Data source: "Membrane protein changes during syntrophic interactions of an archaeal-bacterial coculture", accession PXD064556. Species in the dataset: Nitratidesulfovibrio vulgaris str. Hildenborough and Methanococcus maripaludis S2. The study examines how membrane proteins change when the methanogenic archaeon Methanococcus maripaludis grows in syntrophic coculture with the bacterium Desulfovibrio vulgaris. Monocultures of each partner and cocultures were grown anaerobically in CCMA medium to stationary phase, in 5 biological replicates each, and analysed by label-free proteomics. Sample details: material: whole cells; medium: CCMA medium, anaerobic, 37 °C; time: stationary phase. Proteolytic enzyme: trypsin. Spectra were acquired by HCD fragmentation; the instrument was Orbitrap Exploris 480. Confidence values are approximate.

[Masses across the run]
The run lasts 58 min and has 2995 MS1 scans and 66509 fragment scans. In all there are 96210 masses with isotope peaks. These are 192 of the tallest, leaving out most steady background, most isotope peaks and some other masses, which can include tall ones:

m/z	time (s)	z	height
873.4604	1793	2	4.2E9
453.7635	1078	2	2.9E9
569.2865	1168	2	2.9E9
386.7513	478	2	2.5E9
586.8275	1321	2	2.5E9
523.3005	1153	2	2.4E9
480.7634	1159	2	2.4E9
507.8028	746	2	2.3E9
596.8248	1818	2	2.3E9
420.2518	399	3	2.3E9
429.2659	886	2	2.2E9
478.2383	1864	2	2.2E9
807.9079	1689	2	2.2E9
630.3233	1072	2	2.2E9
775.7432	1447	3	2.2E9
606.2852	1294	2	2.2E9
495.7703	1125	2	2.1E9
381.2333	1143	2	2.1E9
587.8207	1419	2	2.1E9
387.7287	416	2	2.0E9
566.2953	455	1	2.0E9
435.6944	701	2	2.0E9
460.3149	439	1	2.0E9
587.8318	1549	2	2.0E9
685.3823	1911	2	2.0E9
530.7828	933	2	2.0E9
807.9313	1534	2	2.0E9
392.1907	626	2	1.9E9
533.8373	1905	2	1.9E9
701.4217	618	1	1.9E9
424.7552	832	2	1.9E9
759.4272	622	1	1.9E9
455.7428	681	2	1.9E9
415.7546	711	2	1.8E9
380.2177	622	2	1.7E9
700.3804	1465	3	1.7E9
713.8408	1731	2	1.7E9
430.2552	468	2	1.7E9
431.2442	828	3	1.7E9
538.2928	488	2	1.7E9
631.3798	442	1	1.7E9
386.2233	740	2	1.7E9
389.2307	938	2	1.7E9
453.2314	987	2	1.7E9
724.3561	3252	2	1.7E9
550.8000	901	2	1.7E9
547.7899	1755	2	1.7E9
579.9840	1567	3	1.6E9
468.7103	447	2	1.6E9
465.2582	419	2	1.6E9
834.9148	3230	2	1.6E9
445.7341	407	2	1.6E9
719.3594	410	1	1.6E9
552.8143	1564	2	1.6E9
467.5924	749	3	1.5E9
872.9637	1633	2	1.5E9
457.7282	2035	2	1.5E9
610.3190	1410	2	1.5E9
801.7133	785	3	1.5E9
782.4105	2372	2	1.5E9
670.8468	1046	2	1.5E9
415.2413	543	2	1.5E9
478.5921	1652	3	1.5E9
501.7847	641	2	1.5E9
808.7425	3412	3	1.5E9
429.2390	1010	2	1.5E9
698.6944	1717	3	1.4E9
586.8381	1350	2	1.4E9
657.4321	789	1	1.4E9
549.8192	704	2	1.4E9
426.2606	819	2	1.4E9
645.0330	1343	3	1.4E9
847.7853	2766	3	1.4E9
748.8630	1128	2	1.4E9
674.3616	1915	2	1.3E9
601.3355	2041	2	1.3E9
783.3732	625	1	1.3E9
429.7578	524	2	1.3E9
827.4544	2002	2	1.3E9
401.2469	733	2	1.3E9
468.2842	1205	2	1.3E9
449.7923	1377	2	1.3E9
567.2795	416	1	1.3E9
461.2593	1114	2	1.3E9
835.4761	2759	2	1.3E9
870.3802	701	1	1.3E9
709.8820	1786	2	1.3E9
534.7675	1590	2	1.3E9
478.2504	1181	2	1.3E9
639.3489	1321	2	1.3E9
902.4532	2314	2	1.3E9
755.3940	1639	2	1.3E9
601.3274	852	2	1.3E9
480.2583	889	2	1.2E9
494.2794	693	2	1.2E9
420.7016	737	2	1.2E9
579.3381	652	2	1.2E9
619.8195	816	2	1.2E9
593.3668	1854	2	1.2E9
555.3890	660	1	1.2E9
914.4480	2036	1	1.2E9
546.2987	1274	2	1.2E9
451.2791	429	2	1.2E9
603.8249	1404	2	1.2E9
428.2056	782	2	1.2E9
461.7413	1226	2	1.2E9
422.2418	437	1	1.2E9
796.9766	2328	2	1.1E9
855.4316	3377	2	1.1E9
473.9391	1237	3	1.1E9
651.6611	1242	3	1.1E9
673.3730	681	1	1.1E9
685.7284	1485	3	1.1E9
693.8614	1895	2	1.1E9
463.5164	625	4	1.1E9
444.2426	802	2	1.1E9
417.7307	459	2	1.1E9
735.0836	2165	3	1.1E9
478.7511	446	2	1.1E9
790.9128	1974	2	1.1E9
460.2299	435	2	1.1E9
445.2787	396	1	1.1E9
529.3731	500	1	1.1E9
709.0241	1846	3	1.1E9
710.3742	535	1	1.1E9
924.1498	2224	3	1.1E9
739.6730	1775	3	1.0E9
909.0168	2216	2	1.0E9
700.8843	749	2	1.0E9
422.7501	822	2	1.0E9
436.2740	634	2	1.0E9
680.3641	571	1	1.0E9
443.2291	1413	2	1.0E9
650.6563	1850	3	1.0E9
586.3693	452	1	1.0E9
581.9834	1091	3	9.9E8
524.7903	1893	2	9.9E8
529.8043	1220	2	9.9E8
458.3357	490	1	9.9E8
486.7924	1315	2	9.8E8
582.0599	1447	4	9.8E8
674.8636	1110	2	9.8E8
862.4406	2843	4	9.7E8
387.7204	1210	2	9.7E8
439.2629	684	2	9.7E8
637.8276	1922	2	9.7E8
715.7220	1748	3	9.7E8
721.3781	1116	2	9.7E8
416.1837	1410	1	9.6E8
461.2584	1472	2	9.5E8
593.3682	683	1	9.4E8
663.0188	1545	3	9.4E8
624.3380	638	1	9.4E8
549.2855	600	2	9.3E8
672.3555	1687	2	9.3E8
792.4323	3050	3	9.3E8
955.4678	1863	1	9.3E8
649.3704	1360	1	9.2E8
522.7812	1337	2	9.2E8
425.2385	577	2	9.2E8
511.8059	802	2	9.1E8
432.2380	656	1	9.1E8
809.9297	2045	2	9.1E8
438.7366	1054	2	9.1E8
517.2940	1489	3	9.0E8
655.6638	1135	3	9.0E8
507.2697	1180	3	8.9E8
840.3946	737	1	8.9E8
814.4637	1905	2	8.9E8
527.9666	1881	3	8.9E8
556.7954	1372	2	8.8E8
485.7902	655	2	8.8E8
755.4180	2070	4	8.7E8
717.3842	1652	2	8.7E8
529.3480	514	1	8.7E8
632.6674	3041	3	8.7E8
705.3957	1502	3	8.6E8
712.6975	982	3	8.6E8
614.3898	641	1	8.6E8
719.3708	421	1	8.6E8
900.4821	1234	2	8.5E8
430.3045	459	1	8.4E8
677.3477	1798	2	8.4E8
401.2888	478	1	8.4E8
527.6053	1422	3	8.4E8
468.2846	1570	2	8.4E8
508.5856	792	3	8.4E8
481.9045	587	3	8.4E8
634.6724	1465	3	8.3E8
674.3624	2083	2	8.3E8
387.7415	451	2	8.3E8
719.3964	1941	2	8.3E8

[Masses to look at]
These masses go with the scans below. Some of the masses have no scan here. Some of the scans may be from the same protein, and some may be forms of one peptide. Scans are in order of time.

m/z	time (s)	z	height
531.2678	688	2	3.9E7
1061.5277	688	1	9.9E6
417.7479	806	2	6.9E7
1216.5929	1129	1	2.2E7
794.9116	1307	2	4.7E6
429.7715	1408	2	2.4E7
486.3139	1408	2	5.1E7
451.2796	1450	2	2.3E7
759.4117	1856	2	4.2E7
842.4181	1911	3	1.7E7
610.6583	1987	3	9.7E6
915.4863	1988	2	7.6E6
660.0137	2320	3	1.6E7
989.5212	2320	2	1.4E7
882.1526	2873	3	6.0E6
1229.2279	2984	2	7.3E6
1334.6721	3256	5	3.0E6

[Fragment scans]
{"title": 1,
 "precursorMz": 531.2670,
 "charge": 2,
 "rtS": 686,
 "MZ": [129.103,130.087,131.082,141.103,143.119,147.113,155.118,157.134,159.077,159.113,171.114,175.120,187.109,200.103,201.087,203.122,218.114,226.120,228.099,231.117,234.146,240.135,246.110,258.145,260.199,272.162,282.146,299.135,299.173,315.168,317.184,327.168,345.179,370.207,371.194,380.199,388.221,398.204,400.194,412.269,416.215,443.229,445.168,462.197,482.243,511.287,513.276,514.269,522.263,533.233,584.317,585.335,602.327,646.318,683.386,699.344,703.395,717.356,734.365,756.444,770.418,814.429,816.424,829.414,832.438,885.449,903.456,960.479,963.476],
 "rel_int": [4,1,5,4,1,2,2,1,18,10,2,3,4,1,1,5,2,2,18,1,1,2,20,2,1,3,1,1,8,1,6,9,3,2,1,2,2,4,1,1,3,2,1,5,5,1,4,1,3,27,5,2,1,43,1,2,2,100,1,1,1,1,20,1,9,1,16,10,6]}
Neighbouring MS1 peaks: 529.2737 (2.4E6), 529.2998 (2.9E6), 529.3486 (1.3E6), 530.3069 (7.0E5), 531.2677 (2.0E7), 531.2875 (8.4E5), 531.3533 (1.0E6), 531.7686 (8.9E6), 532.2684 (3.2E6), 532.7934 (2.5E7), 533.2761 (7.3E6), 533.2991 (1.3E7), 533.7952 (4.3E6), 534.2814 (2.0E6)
Interpreted peaks:
462.20	y4
533.23	y5 +A
646.32	y6 +L
717.36	y7 +A
816.42	y8 +V
903.46	y9 +S
960.48	y10 +G
159.08	b2 +TG
246.11	b3 +S
345.18	b4 +V
416.22	b5 +A
756.44	b8 +LAR
445.17	y4-NH3
699.34	y7-H2O
885.45	y9-H2O
443.23	y9-H2O²⁺
228.10	b3-H2O
327.17	b4-H2O
398.20	b5-H2O
511.29	b6-H2O
370.21	b8-NH3²⁺
131.08	a2
218.11	a3
317.18	a4
388.22	a5
522.26	precursor-H2O²⁺
143.12	VA-CO internal
159.11	SV-CO internal
171.11	VA internal
187.11	SV internal
240.14	SVA-H2O internal
258.15	SVA internal
315.17	GSVA internal
400.19	ARGD internal
412.27	ALAR internal
Rank 1: TGSVALARGDD
Reliability: firm, 99%
Runners-up: none close
Source protein: Acetolactate synthase small subunit (ilvN-1, Q72EF2, Nitratidesulfovibrio vulgaris)

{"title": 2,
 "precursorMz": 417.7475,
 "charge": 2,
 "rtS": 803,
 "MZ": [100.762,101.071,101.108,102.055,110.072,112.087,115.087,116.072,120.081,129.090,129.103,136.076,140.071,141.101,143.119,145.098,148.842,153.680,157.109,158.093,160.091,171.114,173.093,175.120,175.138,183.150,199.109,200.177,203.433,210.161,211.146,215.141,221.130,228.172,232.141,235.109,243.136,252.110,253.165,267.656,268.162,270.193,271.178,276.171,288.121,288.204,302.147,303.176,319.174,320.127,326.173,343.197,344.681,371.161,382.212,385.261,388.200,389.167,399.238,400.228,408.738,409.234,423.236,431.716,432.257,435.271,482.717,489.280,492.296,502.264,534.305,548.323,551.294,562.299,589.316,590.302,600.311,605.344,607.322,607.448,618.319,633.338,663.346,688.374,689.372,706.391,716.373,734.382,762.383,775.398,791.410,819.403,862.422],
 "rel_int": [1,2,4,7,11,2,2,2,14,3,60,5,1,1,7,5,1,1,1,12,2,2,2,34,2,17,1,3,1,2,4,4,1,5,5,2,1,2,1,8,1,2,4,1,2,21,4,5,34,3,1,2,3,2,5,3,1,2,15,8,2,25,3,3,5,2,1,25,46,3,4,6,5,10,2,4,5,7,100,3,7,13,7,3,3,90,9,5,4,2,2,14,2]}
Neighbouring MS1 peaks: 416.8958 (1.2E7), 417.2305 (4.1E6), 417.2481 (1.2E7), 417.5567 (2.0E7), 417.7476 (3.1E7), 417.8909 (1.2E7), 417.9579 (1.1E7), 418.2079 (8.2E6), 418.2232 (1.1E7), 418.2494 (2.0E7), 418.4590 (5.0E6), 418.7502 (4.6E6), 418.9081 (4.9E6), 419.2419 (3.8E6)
Interpreted peaks:
175.12	y1 +R
288.20	y2 +I
435.27	y3 +F
492.30	y4 +G
607.32	y5 +D
706.39	y6 +V
228.17	b2 +KV
343.20	b3 +D
157.11	y1-H2O
158.09	y1-NH3
271.18	y2-NH3
589.32	y5-H2O
590.30	y5-NH3
688.37	y6-H2O
210.16	b2-H2O
211.15	b2-NH3
326.17	b3-NH3
382.21	b4-H2O
101.11	a1
200.18	a2
408.74	precursor-H2O²⁺
409.23	precursor-NH3²⁺
320.13	DGF internal
112.09	immonium R-NH3
120.08	immonium F
Rank 1: KVDGFIR
Reliability: firm, 99%
Runners-up: none close
Source protein: Acetolactate synthase small subunit (ilvN-1, Q72EF2, Nitratidesulfovibrio vulgaris)
Looks chimeric with: LREYAEGISGR/3 at m/z 417.56, with y2 232.14, b2 270.19, y3 319.17, b3 399.24, y4 432.26, y5 489.28, b4 562.30, y6 618.32, b5 633.34, b6 762.38, b7 819.40

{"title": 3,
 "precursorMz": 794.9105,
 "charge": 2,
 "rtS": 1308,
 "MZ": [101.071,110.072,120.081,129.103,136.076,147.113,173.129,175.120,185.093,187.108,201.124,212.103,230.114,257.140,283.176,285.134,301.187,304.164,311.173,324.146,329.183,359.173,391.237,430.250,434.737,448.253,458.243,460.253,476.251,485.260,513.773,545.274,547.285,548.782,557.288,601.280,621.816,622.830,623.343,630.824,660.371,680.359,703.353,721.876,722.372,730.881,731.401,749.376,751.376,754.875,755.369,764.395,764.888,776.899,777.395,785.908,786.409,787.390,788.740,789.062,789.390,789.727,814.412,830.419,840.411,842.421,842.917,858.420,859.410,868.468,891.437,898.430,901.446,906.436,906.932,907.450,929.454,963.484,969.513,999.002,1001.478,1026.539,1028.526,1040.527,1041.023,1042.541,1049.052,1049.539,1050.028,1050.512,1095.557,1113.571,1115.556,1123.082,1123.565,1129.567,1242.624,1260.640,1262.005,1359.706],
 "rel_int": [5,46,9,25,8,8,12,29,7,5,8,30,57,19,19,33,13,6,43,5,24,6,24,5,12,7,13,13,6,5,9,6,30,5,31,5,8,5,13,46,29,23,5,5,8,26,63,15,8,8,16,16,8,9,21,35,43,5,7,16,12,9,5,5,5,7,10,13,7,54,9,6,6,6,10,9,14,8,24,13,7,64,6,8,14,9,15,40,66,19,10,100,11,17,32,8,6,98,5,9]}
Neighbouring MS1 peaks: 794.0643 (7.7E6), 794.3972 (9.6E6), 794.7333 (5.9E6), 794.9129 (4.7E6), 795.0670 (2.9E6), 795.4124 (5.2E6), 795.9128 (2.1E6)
Interpreted peaks:
175.12	y1 +R
304.16	y2 +E
460.25	y4 +GV
547.29	y5 +S
660.37	y6 +L
731.40	y7 +A
868.47	y8 +H
434.74	y8²⁺
969.51	y9 +T
485.26	y9²⁺
1026.54	y10 +G
513.77	y10²⁺
1113.57	y11 +S
557.29	y11²⁺
1260.64	y12 +F
630.82	y12²⁺
1359.71	y13 +V
680.36	y13²⁺
730.88	y14²⁺ +T
230.11	b3 +GAT
329.18	b4 +V
476.25	b5 +F
858.42	b9
929.45	b10 +A
1042.54	b11 +L
1129.57	b12 +S
1095.56	y11-H2O
1242.62	y12-H2O
621.82	y12-H2O²⁺
721.88	y14-H2O²⁺
722.37	y14-NH3²⁺
212.10	b3-H2O
311.17	b4-H2O
458.24	b5-H2O
545.27	b6-H2O
840.41	b9-H2O
101.07	a2
301.19	a4
830.42	a9
785.91	precursor-H2O²⁺
173.13	TV-CO internal
201.12	TV internal
110.07	immonium H
120.08	immonium F
786.41	precursor-H2O²⁺+i
Rank 1: GATVFSGTHALSGVER
Reliability: firm, 99%
Runners-up: none close
Source protein: Pyruvate kinase C-terminal domain-containing protein (MMP0905, Q6LYT3, Methanococcus maripaludis)

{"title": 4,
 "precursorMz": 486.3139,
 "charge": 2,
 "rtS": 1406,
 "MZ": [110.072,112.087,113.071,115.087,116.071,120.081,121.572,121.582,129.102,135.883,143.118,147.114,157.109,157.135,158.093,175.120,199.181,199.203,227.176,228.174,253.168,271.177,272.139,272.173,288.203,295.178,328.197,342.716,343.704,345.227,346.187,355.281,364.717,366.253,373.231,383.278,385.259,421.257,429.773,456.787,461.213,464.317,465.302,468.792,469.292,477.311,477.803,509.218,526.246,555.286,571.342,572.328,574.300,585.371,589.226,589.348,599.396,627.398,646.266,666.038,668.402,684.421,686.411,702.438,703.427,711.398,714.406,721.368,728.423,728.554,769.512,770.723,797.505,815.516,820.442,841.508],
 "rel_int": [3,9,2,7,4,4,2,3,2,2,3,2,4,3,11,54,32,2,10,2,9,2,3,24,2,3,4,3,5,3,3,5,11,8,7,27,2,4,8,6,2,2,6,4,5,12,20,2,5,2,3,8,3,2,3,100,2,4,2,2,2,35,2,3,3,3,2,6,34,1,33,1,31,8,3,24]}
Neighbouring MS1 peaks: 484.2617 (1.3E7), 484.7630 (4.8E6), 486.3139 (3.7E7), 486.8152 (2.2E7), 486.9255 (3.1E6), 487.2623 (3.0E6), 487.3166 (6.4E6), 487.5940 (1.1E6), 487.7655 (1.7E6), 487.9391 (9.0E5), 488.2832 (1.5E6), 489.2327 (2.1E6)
Interpreted peaks:
175.12	y1 +R
288.20	y2 +I
345.23	y3 +G
589.35	y5 +PF
295.18	y5²⁺
373.23	y6²⁺ +R
429.77	y7²⁺ +L
227.18	b2 +LL
383.28	b3 +R
627.40	b5 +PF
684.42	b6 +G
342.72	b6²⁺
797.51	b7 +I
157.11	y1-H2O
158.09	y1-NH3
271.18	y2-NH3
328.20	y3-NH3
572.33	y5-NH3
728.42	y6-NH3
364.72	y6-NH3²⁺
841.51	y7-NH3
421.26	y7-NH3²⁺
366.25	b3-NH3
199.18	a2
355.28	a3
769.51	a7
477.31	precursor-H2O²⁺
477.80	precursor-NH3²⁺
112.09	immonium R-NH3
120.08	immonium F
Rank 1: LLRPFGIR
Reliability: firm, 99%
Runners-up: none close
Source protein: Acetolactate synthase small subunit (ilvN-1, Q72EF2, Nitratidesulfovibrio vulgaris)
Looks chimeric with: KEMHIVFLDNGR/3 at m/z 486.92, with y3 346.19, y4 461.21, b4 526.25, y5 574.30, y6 721.37

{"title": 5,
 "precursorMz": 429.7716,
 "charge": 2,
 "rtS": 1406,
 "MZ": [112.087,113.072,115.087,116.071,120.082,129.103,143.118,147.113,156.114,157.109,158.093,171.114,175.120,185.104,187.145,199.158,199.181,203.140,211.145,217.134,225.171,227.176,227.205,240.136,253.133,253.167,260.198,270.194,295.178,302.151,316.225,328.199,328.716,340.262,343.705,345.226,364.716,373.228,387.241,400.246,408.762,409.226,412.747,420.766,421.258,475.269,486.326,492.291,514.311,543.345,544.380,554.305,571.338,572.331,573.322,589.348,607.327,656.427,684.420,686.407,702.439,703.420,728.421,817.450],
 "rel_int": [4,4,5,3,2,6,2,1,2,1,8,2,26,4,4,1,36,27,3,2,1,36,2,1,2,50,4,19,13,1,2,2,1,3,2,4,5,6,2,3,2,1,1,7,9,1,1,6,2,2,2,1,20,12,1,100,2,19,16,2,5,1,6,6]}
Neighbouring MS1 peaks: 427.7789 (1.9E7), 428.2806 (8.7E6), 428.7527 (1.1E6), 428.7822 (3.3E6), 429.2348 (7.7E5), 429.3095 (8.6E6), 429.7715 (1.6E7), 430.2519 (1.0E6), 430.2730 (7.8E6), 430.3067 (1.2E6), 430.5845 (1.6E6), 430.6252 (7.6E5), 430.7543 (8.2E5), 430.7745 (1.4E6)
Against scan 4, this peptide measures about 113.08 Da lighter. The two peak together, so the shorter may have broken off the longer in the ion source. Recurring here: that scan's y1, y3, y5, y5²⁺ and y6²⁺. Moved by the same mass: that scan's b3 to 270.19 (b2 here), b5 to 514.31 (b4 here), b6 to 571.34 (b5 here), b7 to 684.42 (b6 here).
Interpreted peaks:
175.12	y1 +R
345.23	y3 +GI
492.29	y4 +F
589.35	y5 +P
295.18	y5²⁺
373.23	y6²⁺ +R
270.19	b2 +LR
514.31	b4 +PF
571.34	b5 +G
684.42	b6 +I
157.11	y1-H2O
158.09	y1-NH3
328.20	y3-NH3
475.27	y4-NH3
728.42	y6-NH3
364.72	y6-NH3²⁺
253.17	b2-NH3
554.31	b5-NH3
543.35	a5
656.43	a6
420.77	precursor-H2O²⁺
421.26	precursor-NH3²⁺
143.12	GI-CO internal
171.11	GI internal
302.15	PFG internal
112.09	immonium R-NH3
120.08	immonium F
Rank 1: LRPFGIR
Reliability: firm, 99%
Runners-up: none close
Source protein: Acetolactate synthase small subunit (ilvN-1, Q72EF2, Nitratidesulfovibrio vulgaris)

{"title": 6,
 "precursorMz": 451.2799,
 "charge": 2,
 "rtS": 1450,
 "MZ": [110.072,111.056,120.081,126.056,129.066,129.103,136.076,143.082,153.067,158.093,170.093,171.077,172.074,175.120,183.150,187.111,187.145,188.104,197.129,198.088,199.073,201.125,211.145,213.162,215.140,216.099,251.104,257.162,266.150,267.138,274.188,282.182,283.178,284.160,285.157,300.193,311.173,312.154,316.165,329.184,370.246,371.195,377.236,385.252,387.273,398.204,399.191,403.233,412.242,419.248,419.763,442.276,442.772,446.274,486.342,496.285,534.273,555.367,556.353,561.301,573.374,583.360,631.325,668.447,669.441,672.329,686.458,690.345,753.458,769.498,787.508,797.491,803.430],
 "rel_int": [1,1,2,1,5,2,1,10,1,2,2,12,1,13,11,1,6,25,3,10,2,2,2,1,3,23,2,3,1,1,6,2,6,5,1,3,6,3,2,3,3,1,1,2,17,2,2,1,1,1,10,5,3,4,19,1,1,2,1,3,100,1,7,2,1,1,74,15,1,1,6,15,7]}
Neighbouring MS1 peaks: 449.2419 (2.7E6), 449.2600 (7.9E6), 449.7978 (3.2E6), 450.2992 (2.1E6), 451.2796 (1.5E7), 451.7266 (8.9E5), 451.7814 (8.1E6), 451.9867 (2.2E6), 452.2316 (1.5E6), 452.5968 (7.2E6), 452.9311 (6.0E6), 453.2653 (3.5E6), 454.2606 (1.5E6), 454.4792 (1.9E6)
Interpreted peaks:
175.12	y1 +R
274.19	y2 +V
387.27	y3 +L
486.34	y4 +V
573.37	y5 +S
686.46	y6 +L
787.51	y7 +T
216.10	b2 +NT
329.18	b3 +L
158.09	y1-NH3
257.16	y2-NH3
370.25	y3-NH3
555.37	y5-H2O
556.35	y5-NH3
668.45	y6-H2O
769.50	y7-H2O
385.25	y7-H2O²⁺
198.09	b2-H2O
199.07	b2-NH3
311.17	b3-H2O
312.15	b3-NH3
398.20	b4-H2O
399.19	b4-NH3
188.10	a2
442.28	precursor-H2O²⁺
187.15	TL-CO internal
197.13	TL-H2O internal
201.13	LS internal
213.16	VL internal
215.14	TL internal
282.18	LSV-H2O internal
300.19	LSV internal
Rank 1: NTLSVLVR
Reliability: firm, 99%
Runners-up: none close
Source protein: Acetolactate synthase small subunit (ilvN-1, Q72EF2, Nitratidesulfovibrio vulgaris)

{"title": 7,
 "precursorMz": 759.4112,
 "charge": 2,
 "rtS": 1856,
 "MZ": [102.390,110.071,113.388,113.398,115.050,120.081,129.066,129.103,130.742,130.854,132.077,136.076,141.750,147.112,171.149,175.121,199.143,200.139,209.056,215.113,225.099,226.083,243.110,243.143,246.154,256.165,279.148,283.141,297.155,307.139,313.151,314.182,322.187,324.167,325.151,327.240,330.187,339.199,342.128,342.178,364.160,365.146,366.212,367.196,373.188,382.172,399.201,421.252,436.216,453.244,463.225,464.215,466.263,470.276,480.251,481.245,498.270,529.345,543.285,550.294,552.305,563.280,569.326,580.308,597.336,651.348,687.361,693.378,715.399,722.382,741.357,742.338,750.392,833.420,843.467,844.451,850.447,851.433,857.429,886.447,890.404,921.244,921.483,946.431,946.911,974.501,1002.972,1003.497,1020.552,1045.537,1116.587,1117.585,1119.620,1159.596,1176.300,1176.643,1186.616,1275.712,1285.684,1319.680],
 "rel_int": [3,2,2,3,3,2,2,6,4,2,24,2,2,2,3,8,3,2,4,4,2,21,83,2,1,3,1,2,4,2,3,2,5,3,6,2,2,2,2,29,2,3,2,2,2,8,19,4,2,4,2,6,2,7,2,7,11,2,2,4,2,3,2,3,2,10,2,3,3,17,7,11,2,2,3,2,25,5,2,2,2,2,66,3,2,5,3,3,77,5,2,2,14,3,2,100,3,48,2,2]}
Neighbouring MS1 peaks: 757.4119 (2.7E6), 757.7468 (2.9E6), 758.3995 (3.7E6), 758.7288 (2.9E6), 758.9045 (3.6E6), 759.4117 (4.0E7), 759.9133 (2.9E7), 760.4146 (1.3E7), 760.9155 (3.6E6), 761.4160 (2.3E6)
Interpreted peaks:
175.12	y1 +R
322.19	y2 +F
421.25	y3 +V
550.29	y4 +E
651.35	y5 +T
722.38	y6 +A
850.45	y7 +Q
921.48	y8 +A
1020.55	y9 +V
1119.62	y10 +V
1176.64	y11 +G
1275.71	y12 +V
243.11	b2 +NQ
342.18	b3 +V
399.20	b4 +G
498.27	b5 +V
597.34	b6 +V
833.42	y7-NH3
693.38	y13-H2O²⁺
225.10	b2-H2O
226.08	b2-NH3
324.17	b3-H2O
325.15	b3-NH3
382.17	b4-NH3
481.25	b5-NH3
580.31	b6-NH3
215.11	a2
314.18	a3
470.28	a5
171.15	VV-CO internal
199.14	VV internal
256.17	VGV internal
120.08	immonium F
Rank 1: NQVGVVAQATEVFR
Reliability: firm, 99%
Runners-up: none close
Source protein: Acetolactate synthase small subunit (ilvN-1, Q72EF2, Nitratidesulfovibrio vulgaris)

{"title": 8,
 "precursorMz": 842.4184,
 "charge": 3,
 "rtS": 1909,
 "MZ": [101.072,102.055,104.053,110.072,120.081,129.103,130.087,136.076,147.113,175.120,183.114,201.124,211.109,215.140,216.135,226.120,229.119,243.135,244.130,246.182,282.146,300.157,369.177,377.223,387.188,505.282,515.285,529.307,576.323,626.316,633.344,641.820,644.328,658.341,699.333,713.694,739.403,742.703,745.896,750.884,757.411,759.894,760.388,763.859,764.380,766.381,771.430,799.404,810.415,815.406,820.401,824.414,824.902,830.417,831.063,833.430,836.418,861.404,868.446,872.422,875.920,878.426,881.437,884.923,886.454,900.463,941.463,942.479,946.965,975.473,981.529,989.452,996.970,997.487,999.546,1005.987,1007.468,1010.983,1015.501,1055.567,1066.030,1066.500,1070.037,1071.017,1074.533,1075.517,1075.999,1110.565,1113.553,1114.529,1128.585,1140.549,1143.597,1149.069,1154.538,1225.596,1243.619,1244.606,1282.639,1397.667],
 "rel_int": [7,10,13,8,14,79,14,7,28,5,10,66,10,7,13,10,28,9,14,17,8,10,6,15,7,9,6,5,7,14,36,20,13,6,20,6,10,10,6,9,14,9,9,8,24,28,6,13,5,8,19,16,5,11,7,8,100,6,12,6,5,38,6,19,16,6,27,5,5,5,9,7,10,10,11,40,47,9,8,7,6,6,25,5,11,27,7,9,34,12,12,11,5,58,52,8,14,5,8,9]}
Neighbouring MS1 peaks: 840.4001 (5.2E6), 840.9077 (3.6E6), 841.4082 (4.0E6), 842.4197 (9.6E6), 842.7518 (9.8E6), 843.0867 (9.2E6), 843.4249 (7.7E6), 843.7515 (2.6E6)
Interpreted peaks: no assignments
Rank 1: no peptide assigned

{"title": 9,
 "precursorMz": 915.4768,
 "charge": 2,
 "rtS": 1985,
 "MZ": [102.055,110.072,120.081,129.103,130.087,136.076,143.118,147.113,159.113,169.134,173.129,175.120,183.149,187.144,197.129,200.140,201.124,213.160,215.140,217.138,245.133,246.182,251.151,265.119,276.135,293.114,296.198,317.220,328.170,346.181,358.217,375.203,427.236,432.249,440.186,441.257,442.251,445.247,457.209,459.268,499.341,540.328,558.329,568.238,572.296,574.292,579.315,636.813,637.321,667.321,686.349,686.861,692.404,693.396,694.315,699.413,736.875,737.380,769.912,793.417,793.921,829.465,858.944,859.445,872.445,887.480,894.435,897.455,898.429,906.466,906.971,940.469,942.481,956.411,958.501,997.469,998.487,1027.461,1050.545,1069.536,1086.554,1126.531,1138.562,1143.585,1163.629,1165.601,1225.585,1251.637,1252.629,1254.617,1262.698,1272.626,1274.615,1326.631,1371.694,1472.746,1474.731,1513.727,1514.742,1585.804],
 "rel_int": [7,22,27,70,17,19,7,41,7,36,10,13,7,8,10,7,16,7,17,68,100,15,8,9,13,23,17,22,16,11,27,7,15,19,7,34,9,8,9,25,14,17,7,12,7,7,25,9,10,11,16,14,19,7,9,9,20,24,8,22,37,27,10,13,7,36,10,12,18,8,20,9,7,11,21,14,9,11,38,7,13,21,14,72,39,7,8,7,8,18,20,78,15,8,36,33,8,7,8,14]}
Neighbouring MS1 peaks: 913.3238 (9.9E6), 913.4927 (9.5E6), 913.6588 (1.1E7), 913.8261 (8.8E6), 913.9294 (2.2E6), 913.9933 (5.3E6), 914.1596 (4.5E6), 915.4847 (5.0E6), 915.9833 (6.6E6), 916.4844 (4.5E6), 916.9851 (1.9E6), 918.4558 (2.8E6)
Interpreted peaks:
147.11	y1 +K
246.18	y2 +V
317.22	y3 +A
432.25	y4 +D
579.32	y5 +F
692.40	y6 +L
829.47	y7 +H
958.50	y8 +E
1086.55	y9 +Q
1143.59	y10 +G
572.30	y10²⁺
1272.63	y11 +E
636.81	y11²⁺
1371.69	y12 +V
686.35	y12²⁺
1472.75	y13 +T
736.88	y13²⁺
793.42	y14²⁺ +L
858.94	y15²⁺ +M
245.13	b2 +LM
358.22	b3 +L
459.27	b4 +T
558.33	b5 +V
872.45	b8 +EGQ
1138.56	b10 +EH
1251.64	b11 +L
1513.73	b13 +FD
129.10	y1-H2O
130.09	y1-NH3
1069.54	y9-NH3
1254.62	y11-H2O
441.26	b4-H2O
540.33	b5-H2O
217.14	a2
906.47	precursor-H2O²⁺
906.97	precursor-NH3²⁺
173.13	TV-CO internal
187.14	LT-CO internal
197.13	LT-H2O internal
201.12	TV internal
215.14	LT internal
251.15	HL internal
328.17	MLT-H2O internal
346.18	MLT internal
445.25	MLTV internal
102.06	immonium E
110.07	immonium H
120.08	immonium F
737.38	y13²⁺+i
793.92	y14²⁺+i
859.45	y15²⁺+i
1514.74	b13+i
Rank 1: LMLTVEGQEHLFDAVK
Reliability: good, 90%
Runners-up: none close
Source protein: Acetolactate synthase small subunit (ilvN-1, Q72EF2, Nitratidesulfovibrio vulgaris)
Looks chimeric with: YEFQVLYGMAEPVRK/2 at m/z 915.47, with b2 293.11, b3 440.19, b4 568.24, y6 699.41, y8 887.48, y9 1050.55, y10 1163.63, y11 1262.70

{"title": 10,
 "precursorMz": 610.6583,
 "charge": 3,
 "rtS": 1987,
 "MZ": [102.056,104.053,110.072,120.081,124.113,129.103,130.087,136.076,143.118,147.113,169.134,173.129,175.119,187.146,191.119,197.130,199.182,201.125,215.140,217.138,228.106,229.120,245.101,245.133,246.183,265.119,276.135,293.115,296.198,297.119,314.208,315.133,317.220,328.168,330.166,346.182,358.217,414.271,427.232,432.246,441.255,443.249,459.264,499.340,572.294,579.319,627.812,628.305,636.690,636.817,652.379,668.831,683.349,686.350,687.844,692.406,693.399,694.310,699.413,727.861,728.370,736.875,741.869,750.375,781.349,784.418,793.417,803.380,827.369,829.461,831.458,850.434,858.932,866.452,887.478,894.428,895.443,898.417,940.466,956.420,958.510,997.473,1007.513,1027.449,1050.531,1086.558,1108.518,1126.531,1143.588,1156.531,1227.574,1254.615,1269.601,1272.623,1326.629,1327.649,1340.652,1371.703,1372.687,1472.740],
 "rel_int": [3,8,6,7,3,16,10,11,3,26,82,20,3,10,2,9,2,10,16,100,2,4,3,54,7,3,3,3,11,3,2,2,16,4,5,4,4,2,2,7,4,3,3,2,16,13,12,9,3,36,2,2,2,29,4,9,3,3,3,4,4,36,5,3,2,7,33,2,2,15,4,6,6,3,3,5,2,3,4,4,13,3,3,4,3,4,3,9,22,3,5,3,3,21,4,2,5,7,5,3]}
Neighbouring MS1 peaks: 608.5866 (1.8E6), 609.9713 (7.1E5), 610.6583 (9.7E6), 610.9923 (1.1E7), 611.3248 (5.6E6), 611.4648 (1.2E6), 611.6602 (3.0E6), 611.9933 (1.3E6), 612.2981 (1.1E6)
Same neutral mass as scan 9, in a different charge state and at about the same time. Shared peaks include that scan's y11, y11²⁺, y12, y12²⁺, y13, y13²⁺, y14²⁺ and y15²⁺.
Interpreted peaks:
147.11	y1 +K
246.18	y2 +V
317.22	y3 +A
432.25	y4 +D
579.32	y5 +F
692.41	y6 +L
829.46	y7 +H
958.51	y8 +E
1086.56	y9 +Q
1143.59	y10 +G
572.29	y10²⁺
1272.62	y11 +E
636.82	y11²⁺
1371.70	y12 +V
686.35	y12²⁺
1472.74	y13 +T
736.88	y13²⁺
793.42	y14²⁺ +L
858.93	y15²⁺ +M
245.13	b2 +LM
358.22	b3 +L
459.26	b4 +T
129.10	y1-H2O
130.09	y1-NH3
1254.62	y11-H2O
627.81	y11-H2O²⁺
628.31	y11-NH3²⁺
727.86	y13-H2O²⁺
728.37	y13-NH3²⁺
784.42	y14-H2O²⁺
850.43	y15-NH3²⁺
441.26	b4-H2O
217.14	a2
173.13	TV-CO internal
187.15	LT-CO internal
197.13	LT-H2O internal
201.13	TV internal
215.14	LT internal
229.12	VE internal
296.20	LTV-H2O internal
297.12	EGQ-H2O internal
314.21	LTV internal
315.13	EGQ internal
328.17	MLT-H2O internal
330.17	TVE internal
346.18	MLT internal
443.25	LTVE internal
102.06	immonium E
104.05	immonium M
110.07	immonium H
120.08	immonium F
Rank 1: LMLTVEGQEHLFDAVK
Reliability: firm, 99%
Runners-up: none close
Source protein: Acetolactate synthase small subunit (ilvN-1, Q72EF2, Nitratidesulfovibrio vulgaris)

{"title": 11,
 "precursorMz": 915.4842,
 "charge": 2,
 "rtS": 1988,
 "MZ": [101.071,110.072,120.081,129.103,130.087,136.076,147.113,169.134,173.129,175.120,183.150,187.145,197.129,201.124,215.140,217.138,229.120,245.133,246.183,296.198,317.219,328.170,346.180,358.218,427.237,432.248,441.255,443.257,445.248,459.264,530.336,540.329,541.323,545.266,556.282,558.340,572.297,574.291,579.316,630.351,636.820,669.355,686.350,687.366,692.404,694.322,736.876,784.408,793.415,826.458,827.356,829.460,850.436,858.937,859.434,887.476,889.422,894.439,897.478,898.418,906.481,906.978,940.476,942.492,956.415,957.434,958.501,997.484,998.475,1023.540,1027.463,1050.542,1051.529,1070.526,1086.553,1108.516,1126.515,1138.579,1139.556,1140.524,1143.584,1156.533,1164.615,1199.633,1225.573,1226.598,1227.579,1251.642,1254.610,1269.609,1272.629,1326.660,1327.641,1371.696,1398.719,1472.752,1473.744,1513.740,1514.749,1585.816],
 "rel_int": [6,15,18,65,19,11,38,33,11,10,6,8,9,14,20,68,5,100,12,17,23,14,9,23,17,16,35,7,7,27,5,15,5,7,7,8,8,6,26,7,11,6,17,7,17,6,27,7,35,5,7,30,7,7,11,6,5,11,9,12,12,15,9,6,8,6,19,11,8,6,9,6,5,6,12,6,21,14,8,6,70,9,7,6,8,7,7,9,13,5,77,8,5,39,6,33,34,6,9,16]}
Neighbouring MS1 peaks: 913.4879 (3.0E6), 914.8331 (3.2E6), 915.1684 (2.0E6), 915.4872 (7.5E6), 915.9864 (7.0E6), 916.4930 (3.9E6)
The same neutral mass as scan 10, at another charge and at about the same time. The peaks in common include scan 10's y11, y11²⁺, y12, y12²⁺, y13, y13²⁺, y14²⁺ and y15²⁺.
Interpreted peaks:
147.11	y1 +K
246.18	y2 +V
317.22	y3 +A
432.25	y4 +D
579.32	y5 +F
692.40	y6 +L
829.46	y7 +H
958.50	y8 +E
1086.55	y9 +Q
1143.58	y10 +G
572.30	y10²⁺
1272.63	y11 +E
636.82	y11²⁺
1371.70	y12 +V
686.35	y12²⁺
1472.75	y13 +T
736.88	y13²⁺
1585.82	y14 +L
793.42	y14²⁺
858.94	y15²⁺ +M
245.13	b2 +LM
358.22	b3 +L
459.26	b4 +T
558.34	b5 +V
1251.64	b11
1398.72	b12 +F
1513.74	b13 +D
129.10	y1-H2O
130.09	y1-NH3
1254.61	y11-H2O
784.41	y14-H2O²⁺
850.44	y15-NH3²⁺
441.26	b4-H2O
540.33	b5-H2O
217.14	a2
530.34	a5
906.48	precursor-H2O²⁺
906.98	precursor-NH3²⁺
173.13	TV-CO internal
187.15	LT-CO internal
197.13	LT-H2O internal
201.12	TV internal
215.14	LT internal
229.12	VE internal
328.17	MLT-H2O internal
346.18	MLT internal
445.25	MLTV internal
101.07	immonium Q
110.07	immonium H
120.08	immonium F
859.43	y15²⁺+i
1473.74	y13+i
1514.75	b13+i
Rank 1: LMLTVEGQEHLFDAVK
Reliability: firm, 99%
Runners-up: none close
Source protein: Acetolactate synthase small subunit (ilvN-1, Q72EF2, Nitratidesulfovibrio vulgaris)

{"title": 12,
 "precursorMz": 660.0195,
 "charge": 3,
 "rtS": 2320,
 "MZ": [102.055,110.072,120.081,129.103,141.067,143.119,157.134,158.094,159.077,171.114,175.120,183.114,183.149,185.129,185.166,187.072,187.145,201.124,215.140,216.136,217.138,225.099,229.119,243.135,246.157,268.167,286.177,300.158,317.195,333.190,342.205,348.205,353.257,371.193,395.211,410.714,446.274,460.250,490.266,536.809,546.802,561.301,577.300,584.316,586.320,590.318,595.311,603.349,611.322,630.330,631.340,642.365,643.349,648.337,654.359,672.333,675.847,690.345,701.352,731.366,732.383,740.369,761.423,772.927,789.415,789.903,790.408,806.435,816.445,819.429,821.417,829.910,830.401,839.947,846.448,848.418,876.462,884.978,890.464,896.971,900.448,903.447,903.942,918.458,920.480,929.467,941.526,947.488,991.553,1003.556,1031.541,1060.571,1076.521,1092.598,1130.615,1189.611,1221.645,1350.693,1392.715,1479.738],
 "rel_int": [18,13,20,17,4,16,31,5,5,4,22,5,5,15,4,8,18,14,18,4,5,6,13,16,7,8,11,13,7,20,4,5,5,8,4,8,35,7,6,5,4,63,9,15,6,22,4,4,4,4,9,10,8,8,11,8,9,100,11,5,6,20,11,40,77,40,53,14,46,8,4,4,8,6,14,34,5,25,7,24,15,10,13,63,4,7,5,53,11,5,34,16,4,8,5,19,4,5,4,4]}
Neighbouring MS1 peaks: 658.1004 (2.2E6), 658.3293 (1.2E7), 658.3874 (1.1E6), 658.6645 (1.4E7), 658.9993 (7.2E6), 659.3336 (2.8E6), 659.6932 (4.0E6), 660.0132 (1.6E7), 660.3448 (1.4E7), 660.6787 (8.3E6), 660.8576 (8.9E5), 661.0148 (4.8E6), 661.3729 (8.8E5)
Interpreted peaks:
175.12	y1 +R
246.16	y2 +A
333.19	y3 +S
446.27	y4 +L
561.30	y5 +D
690.35	y6 +E
789.42	y7 +V
395.21	y7²⁺
918.46	y8 +E
1031.54	y9 +L
1130.62	y10 +V
1392.72	y12 +DF
839.95	y15²⁺ +ASK
187.07	b2 +AD
300.16	b3 +L
371.19	b4 +A
586.32	b6 +SK
701.35	b7 +D
848.42	b8 +F
947.49	b9 +V
1060.57	b10 +L
1189.61	b11 +E
595.31	b11²⁺
158.09	y1-NH3
672.33	y6-H2O
900.45	y8-H2O
830.40	b8-H2O
159.08	a2
183.11	LS-H2O internal
201.12	LS internal
215.14	LE-CO internal
216.14	SK internal
229.12	DL internal
243.14	LE internal
342.21	VLE internal
490.27	KDFV internal
102.06	immonium E
120.08	immonium F
Rank 1: ADLASKDFVLEVEDLSAR
Reliability: good, 90%
Runners-up: none close
Source protein: Acetolactate synthase small subunit (ilvN-1, Q72EF2, Nitratidesulfovibrio vulgaris)
Looks chimeric with: ALTIVEEETGKFGQWLR/3 at m/z 659.69, with b2 185.13, b3 286.18, y6 806.44, y8 991.55, y9 1092.60, y10 1221.65, y11 1350.69, y12 1479.74

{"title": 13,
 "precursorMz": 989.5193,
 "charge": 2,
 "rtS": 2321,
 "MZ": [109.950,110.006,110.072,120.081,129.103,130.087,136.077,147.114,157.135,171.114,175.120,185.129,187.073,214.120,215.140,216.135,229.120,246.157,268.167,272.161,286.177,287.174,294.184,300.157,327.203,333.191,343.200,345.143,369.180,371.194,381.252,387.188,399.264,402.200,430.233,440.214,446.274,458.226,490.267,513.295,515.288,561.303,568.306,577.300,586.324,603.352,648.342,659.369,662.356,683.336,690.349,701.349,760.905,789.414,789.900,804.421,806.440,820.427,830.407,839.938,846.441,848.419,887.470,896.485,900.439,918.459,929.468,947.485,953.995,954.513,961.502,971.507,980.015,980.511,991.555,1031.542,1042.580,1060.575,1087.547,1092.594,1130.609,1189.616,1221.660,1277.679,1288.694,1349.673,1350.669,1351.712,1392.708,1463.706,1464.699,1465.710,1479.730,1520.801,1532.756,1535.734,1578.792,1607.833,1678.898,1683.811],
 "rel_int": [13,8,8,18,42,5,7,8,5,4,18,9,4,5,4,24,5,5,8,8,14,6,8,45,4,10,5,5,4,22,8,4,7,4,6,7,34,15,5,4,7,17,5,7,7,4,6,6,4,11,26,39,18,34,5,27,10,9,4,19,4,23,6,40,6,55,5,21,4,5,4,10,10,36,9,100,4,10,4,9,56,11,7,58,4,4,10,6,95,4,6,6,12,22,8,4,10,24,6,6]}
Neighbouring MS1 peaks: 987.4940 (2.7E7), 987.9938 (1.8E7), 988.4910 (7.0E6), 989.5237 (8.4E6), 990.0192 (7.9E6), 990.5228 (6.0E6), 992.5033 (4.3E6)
Same neutral mass as scan 12, at another charge and at about the same time. The peaks in common include scan 12's y5, y6, y7, y8, y9, y10, y12 and y15²⁺.
Interpreted peaks:
175.12	y1 +R
246.16	y2 +A
333.19	y3 +S
446.27	y4 +L
561.30	y5 +D
690.35	y6 +E
789.41	y7 +V
918.46	y8 +E
1031.54	y9 +L
1130.61	y10 +V
1277.68	y11 +F
1392.71	y12 +D
1520.80	y13 +K
760.91	y13²⁺
1607.83	y14 +S
804.42	y14²⁺
839.94	y15²⁺ +A
896.49	y16²⁺ +L
954.00	y17²⁺ +D
187.07	b2 +AD
300.16	b3 +L
371.19	b4 +A
458.23	b5 +S
586.32	b6 +K
701.35	b7 +D
848.42	b8 +F
947.49	b9 +V
1060.58	b10 +L
1189.62	b11 +E
1288.69	b12 +V
1532.76	b14 +ED
900.44	y8-H2O
887.47	y16-H2O²⁺
440.21	b5-H2O
568.31	b6-H2O
683.34	b7-H2O
830.41	b8-H2O
272.16	a3
343.20	a4
430.23	a5
820.43	a8
980.51	precursor-H2O²⁺
216.14	SK internal
229.12	DL internal
287.17	ASK internal
387.19	DLAS internal
402.20	ASKD internal
490.27	KDFV internal
120.08	immonium F
Rank 1: ADLASKDFVLEVEDLSAR
Reliability: firm, 99%
Runners-up: none close
Source protein: Acetolactate synthase small subunit (ilvN-1, Q72EF2, Nitratidesulfovibrio vulgaris)
Looks chimeric with: ALTIVEEETGKFGQWLR/2 at m/z 989.03, with b2 185.13, b3 286.18, b4 399.26, y5 659.37, y6 806.44, y8 991.56, y9 1092.59, y12 1479.73, y13 1578.79

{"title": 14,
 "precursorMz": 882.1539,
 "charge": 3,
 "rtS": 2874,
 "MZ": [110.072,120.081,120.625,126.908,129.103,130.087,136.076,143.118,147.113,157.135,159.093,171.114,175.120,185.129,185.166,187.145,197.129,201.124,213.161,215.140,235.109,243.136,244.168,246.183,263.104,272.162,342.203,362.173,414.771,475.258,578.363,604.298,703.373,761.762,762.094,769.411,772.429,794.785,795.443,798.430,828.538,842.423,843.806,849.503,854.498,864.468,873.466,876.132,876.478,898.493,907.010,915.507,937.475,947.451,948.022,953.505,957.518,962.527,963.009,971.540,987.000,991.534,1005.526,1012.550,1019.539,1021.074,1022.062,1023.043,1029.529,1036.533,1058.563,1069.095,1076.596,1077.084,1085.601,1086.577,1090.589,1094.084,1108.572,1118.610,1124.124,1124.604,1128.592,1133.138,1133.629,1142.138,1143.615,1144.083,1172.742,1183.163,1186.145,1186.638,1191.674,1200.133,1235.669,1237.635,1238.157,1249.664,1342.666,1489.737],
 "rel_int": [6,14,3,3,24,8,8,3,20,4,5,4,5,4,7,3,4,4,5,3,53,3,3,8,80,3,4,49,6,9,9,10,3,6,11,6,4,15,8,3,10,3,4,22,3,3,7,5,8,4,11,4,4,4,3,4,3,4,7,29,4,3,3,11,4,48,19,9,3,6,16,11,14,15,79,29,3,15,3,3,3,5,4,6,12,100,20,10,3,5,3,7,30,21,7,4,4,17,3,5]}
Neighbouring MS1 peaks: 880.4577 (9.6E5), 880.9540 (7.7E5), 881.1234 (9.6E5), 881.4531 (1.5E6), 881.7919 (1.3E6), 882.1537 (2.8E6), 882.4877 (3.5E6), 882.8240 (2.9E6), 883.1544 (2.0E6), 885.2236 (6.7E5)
Interpreted peaks:
147.11	y1 +K
246.18	y2 +V
828.54	y7
414.77	y7²⁺
578.36	y10²⁺ +LVD
849.50	y15²⁺
907.01	y16²⁺ +D
971.54	y17²⁺ +E
1021.07	y18²⁺ +V
1085.60	y19²⁺ +E
1142.14	y20²⁺ +L
761.76	y20³⁺
1191.67	y21²⁺ +V
794.79	y21³⁺
843.81	y22³⁺ +F
263.10	b2 +DF
362.17	b3 +V
475.26	b4 +L
604.30	b5 +E
703.37	b6 +V
947.45	b8 +ED
1489.74	b13
987.00	b17²⁺
1200.13	b21²⁺
1249.66	b22²⁺ +V
129.10	y1-H2O
130.09	y1-NH3
962.53	y17-H2O²⁺
1012.55	y18-NH3²⁺
1076.60	y19-H2O²⁺
1077.08	y19-NH3²⁺
1133.14	y20-H2O²⁺
1133.63	y20-NH3²⁺
1183.16	y21-NH3²⁺
235.11	a2
876.48	precursor-NH3³⁺
157.14	LA-CO internal
185.13	LA internal
185.17	VL-CO internal
201.12	LS internal
213.16	VL internal
215.14	LE-CO internal
243.14	LE internal
272.16	LSA internal
342.20	VLE internal
120.08	immonium F
762.09	y20³⁺+i
Rank 1: DFVLEVEDLSARDLVDRELALVK
Reliability: firm, 99%
Runners-up: none close
Source protein: Acetolactate synthase small subunit (ilvN-1, Q72EF2, Nitratidesulfovibrio vulgaris)

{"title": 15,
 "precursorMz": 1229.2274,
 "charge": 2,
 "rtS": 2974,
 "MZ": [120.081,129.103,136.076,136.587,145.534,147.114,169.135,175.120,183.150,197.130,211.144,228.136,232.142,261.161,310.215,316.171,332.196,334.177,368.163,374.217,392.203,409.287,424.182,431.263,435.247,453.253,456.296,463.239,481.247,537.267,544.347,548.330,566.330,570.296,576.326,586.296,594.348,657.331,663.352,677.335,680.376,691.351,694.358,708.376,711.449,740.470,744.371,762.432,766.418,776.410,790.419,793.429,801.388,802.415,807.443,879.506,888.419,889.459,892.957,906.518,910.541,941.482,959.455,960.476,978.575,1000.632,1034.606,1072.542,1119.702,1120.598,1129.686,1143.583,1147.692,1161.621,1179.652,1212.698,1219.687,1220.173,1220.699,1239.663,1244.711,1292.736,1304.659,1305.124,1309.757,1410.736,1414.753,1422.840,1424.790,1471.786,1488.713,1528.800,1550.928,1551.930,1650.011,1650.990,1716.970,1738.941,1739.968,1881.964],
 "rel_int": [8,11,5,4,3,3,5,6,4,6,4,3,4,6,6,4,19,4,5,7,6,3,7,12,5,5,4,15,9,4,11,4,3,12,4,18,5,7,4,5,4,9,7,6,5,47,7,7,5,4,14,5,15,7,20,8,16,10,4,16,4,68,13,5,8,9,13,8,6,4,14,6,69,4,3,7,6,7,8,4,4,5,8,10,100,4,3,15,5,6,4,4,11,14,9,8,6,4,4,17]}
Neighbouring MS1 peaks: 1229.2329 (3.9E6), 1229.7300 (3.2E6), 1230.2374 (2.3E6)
Interpreted peaks:
147.11	y1 +K
332.20	y3 +GQ
431.26	y4 +V
544.35	y5 +L
740.47	y7 +PV
1000.63	y9 +FI
1212.70	y11 +PD
1309.76	y12 +P
1422.84	y13 +L
1550.93	y14 +K
1650.01	y15 +V
334.18	b3 +IGY
481.25	b4 +F
708.38	b6 +LN
807.44	b7 +V
906.52	b8 +V
1034.61	b9 +K
1147.69	b10 +L
1716.97	b15
129.10	y1-H2O
1292.74	y12-NH3
316.17	b3-H2O
463.24	b4-H2O
691.35	b6-NH3
790.42	b7-NH3
1129.69	b10-H2O
453.25	a4
680.38	a6
1119.70	a10
169.14	PV-CO internal
183.15	LP-CO internal
197.13	PV internal
211.14	LP internal
228.14	LN internal
261.16	FL internal
310.22	IPV internal
368.16	GYF internal
570.30	PPDFI internal
120.08	immonium F
136.08	immonium Y
1551.93	y14+i
Rank 1: IGYFLNVVKLPPDFIPVLVGQK picked at isotope +1
Reliability: good, 90%
Runners-up: none close
Source protein: FG-GAP repeat protein (DVU_3190, Q725K4, Nitratidesulfovibrio vulgaris)

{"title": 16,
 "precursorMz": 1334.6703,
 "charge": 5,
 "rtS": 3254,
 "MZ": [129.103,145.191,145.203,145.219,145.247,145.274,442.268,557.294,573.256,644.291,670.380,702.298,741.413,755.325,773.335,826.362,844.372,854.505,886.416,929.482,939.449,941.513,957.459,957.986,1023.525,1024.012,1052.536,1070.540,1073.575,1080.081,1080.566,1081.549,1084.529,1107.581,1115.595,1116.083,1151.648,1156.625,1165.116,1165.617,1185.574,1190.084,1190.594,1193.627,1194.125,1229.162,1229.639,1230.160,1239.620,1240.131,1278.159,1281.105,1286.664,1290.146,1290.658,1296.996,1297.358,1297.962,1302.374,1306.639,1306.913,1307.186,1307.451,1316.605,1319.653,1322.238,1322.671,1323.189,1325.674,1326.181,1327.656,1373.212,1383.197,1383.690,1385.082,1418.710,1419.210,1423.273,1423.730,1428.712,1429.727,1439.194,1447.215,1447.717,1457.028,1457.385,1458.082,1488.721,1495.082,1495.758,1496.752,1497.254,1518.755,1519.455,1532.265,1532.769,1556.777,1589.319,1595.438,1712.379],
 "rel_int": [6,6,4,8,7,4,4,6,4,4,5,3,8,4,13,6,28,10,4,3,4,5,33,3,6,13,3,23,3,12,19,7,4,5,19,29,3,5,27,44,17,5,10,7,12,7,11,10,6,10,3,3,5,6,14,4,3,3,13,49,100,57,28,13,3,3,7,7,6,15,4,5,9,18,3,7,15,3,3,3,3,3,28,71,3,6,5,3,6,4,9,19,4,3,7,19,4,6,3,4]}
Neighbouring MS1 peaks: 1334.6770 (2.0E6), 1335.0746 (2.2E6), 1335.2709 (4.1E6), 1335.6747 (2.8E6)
Interpreted peaks: no assignments
Rank 1: unassigned

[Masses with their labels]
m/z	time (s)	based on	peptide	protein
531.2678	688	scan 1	TGSVALARGDD	ilvN-1
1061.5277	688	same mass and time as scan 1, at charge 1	TGSVALARGDD	ilvN-1
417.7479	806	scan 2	KVDGFIR	ilvN-1
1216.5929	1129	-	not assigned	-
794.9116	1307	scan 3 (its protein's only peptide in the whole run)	GATVFSGTHALSGVER	Pyruvate kinase C-terminal domain-containing protein (Q6LYT3) (rests on one peptide)
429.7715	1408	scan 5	LRPFGIR	ilvN-1
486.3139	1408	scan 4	LLRPFGIR	ilvN-1
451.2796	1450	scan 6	NTLSVLVR	ilvN-1
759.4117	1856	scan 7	NQVGVVAQATEVFR	ilvN-1
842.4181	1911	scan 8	not assigned	-
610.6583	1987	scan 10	LMLTVEGQEHLFDAVK	ilvN-1
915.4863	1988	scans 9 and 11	LMLTVEGQEHLFDAVK	ilvN-1
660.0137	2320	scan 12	ADLASKDFVLEVEDLSAR	ilvN-1
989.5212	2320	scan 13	ADLASKDFVLEVEDLSAR	ilvN-1
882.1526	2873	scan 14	DFVLEVEDLSARDLVDRELALVK	ilvN-1
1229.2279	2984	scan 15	IGYFLNVVKLPPDFIPVLVGQK picked at isotope +1	FG-GAP repeat protein (Q725K4)
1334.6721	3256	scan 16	not assigned	-

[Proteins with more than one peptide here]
- Scans 1, 2, 4, 5, 6, 7, 9, 10, 11, 12, 13 and 14: 9 peptides of Acetolactate synthase small subunit (ilvN-1, Q72EF2, Nitratidesulfovibrio vulgaris). These scans cover residues 3-24, 46-90, 130-144 and 149-159 of its 159 residues.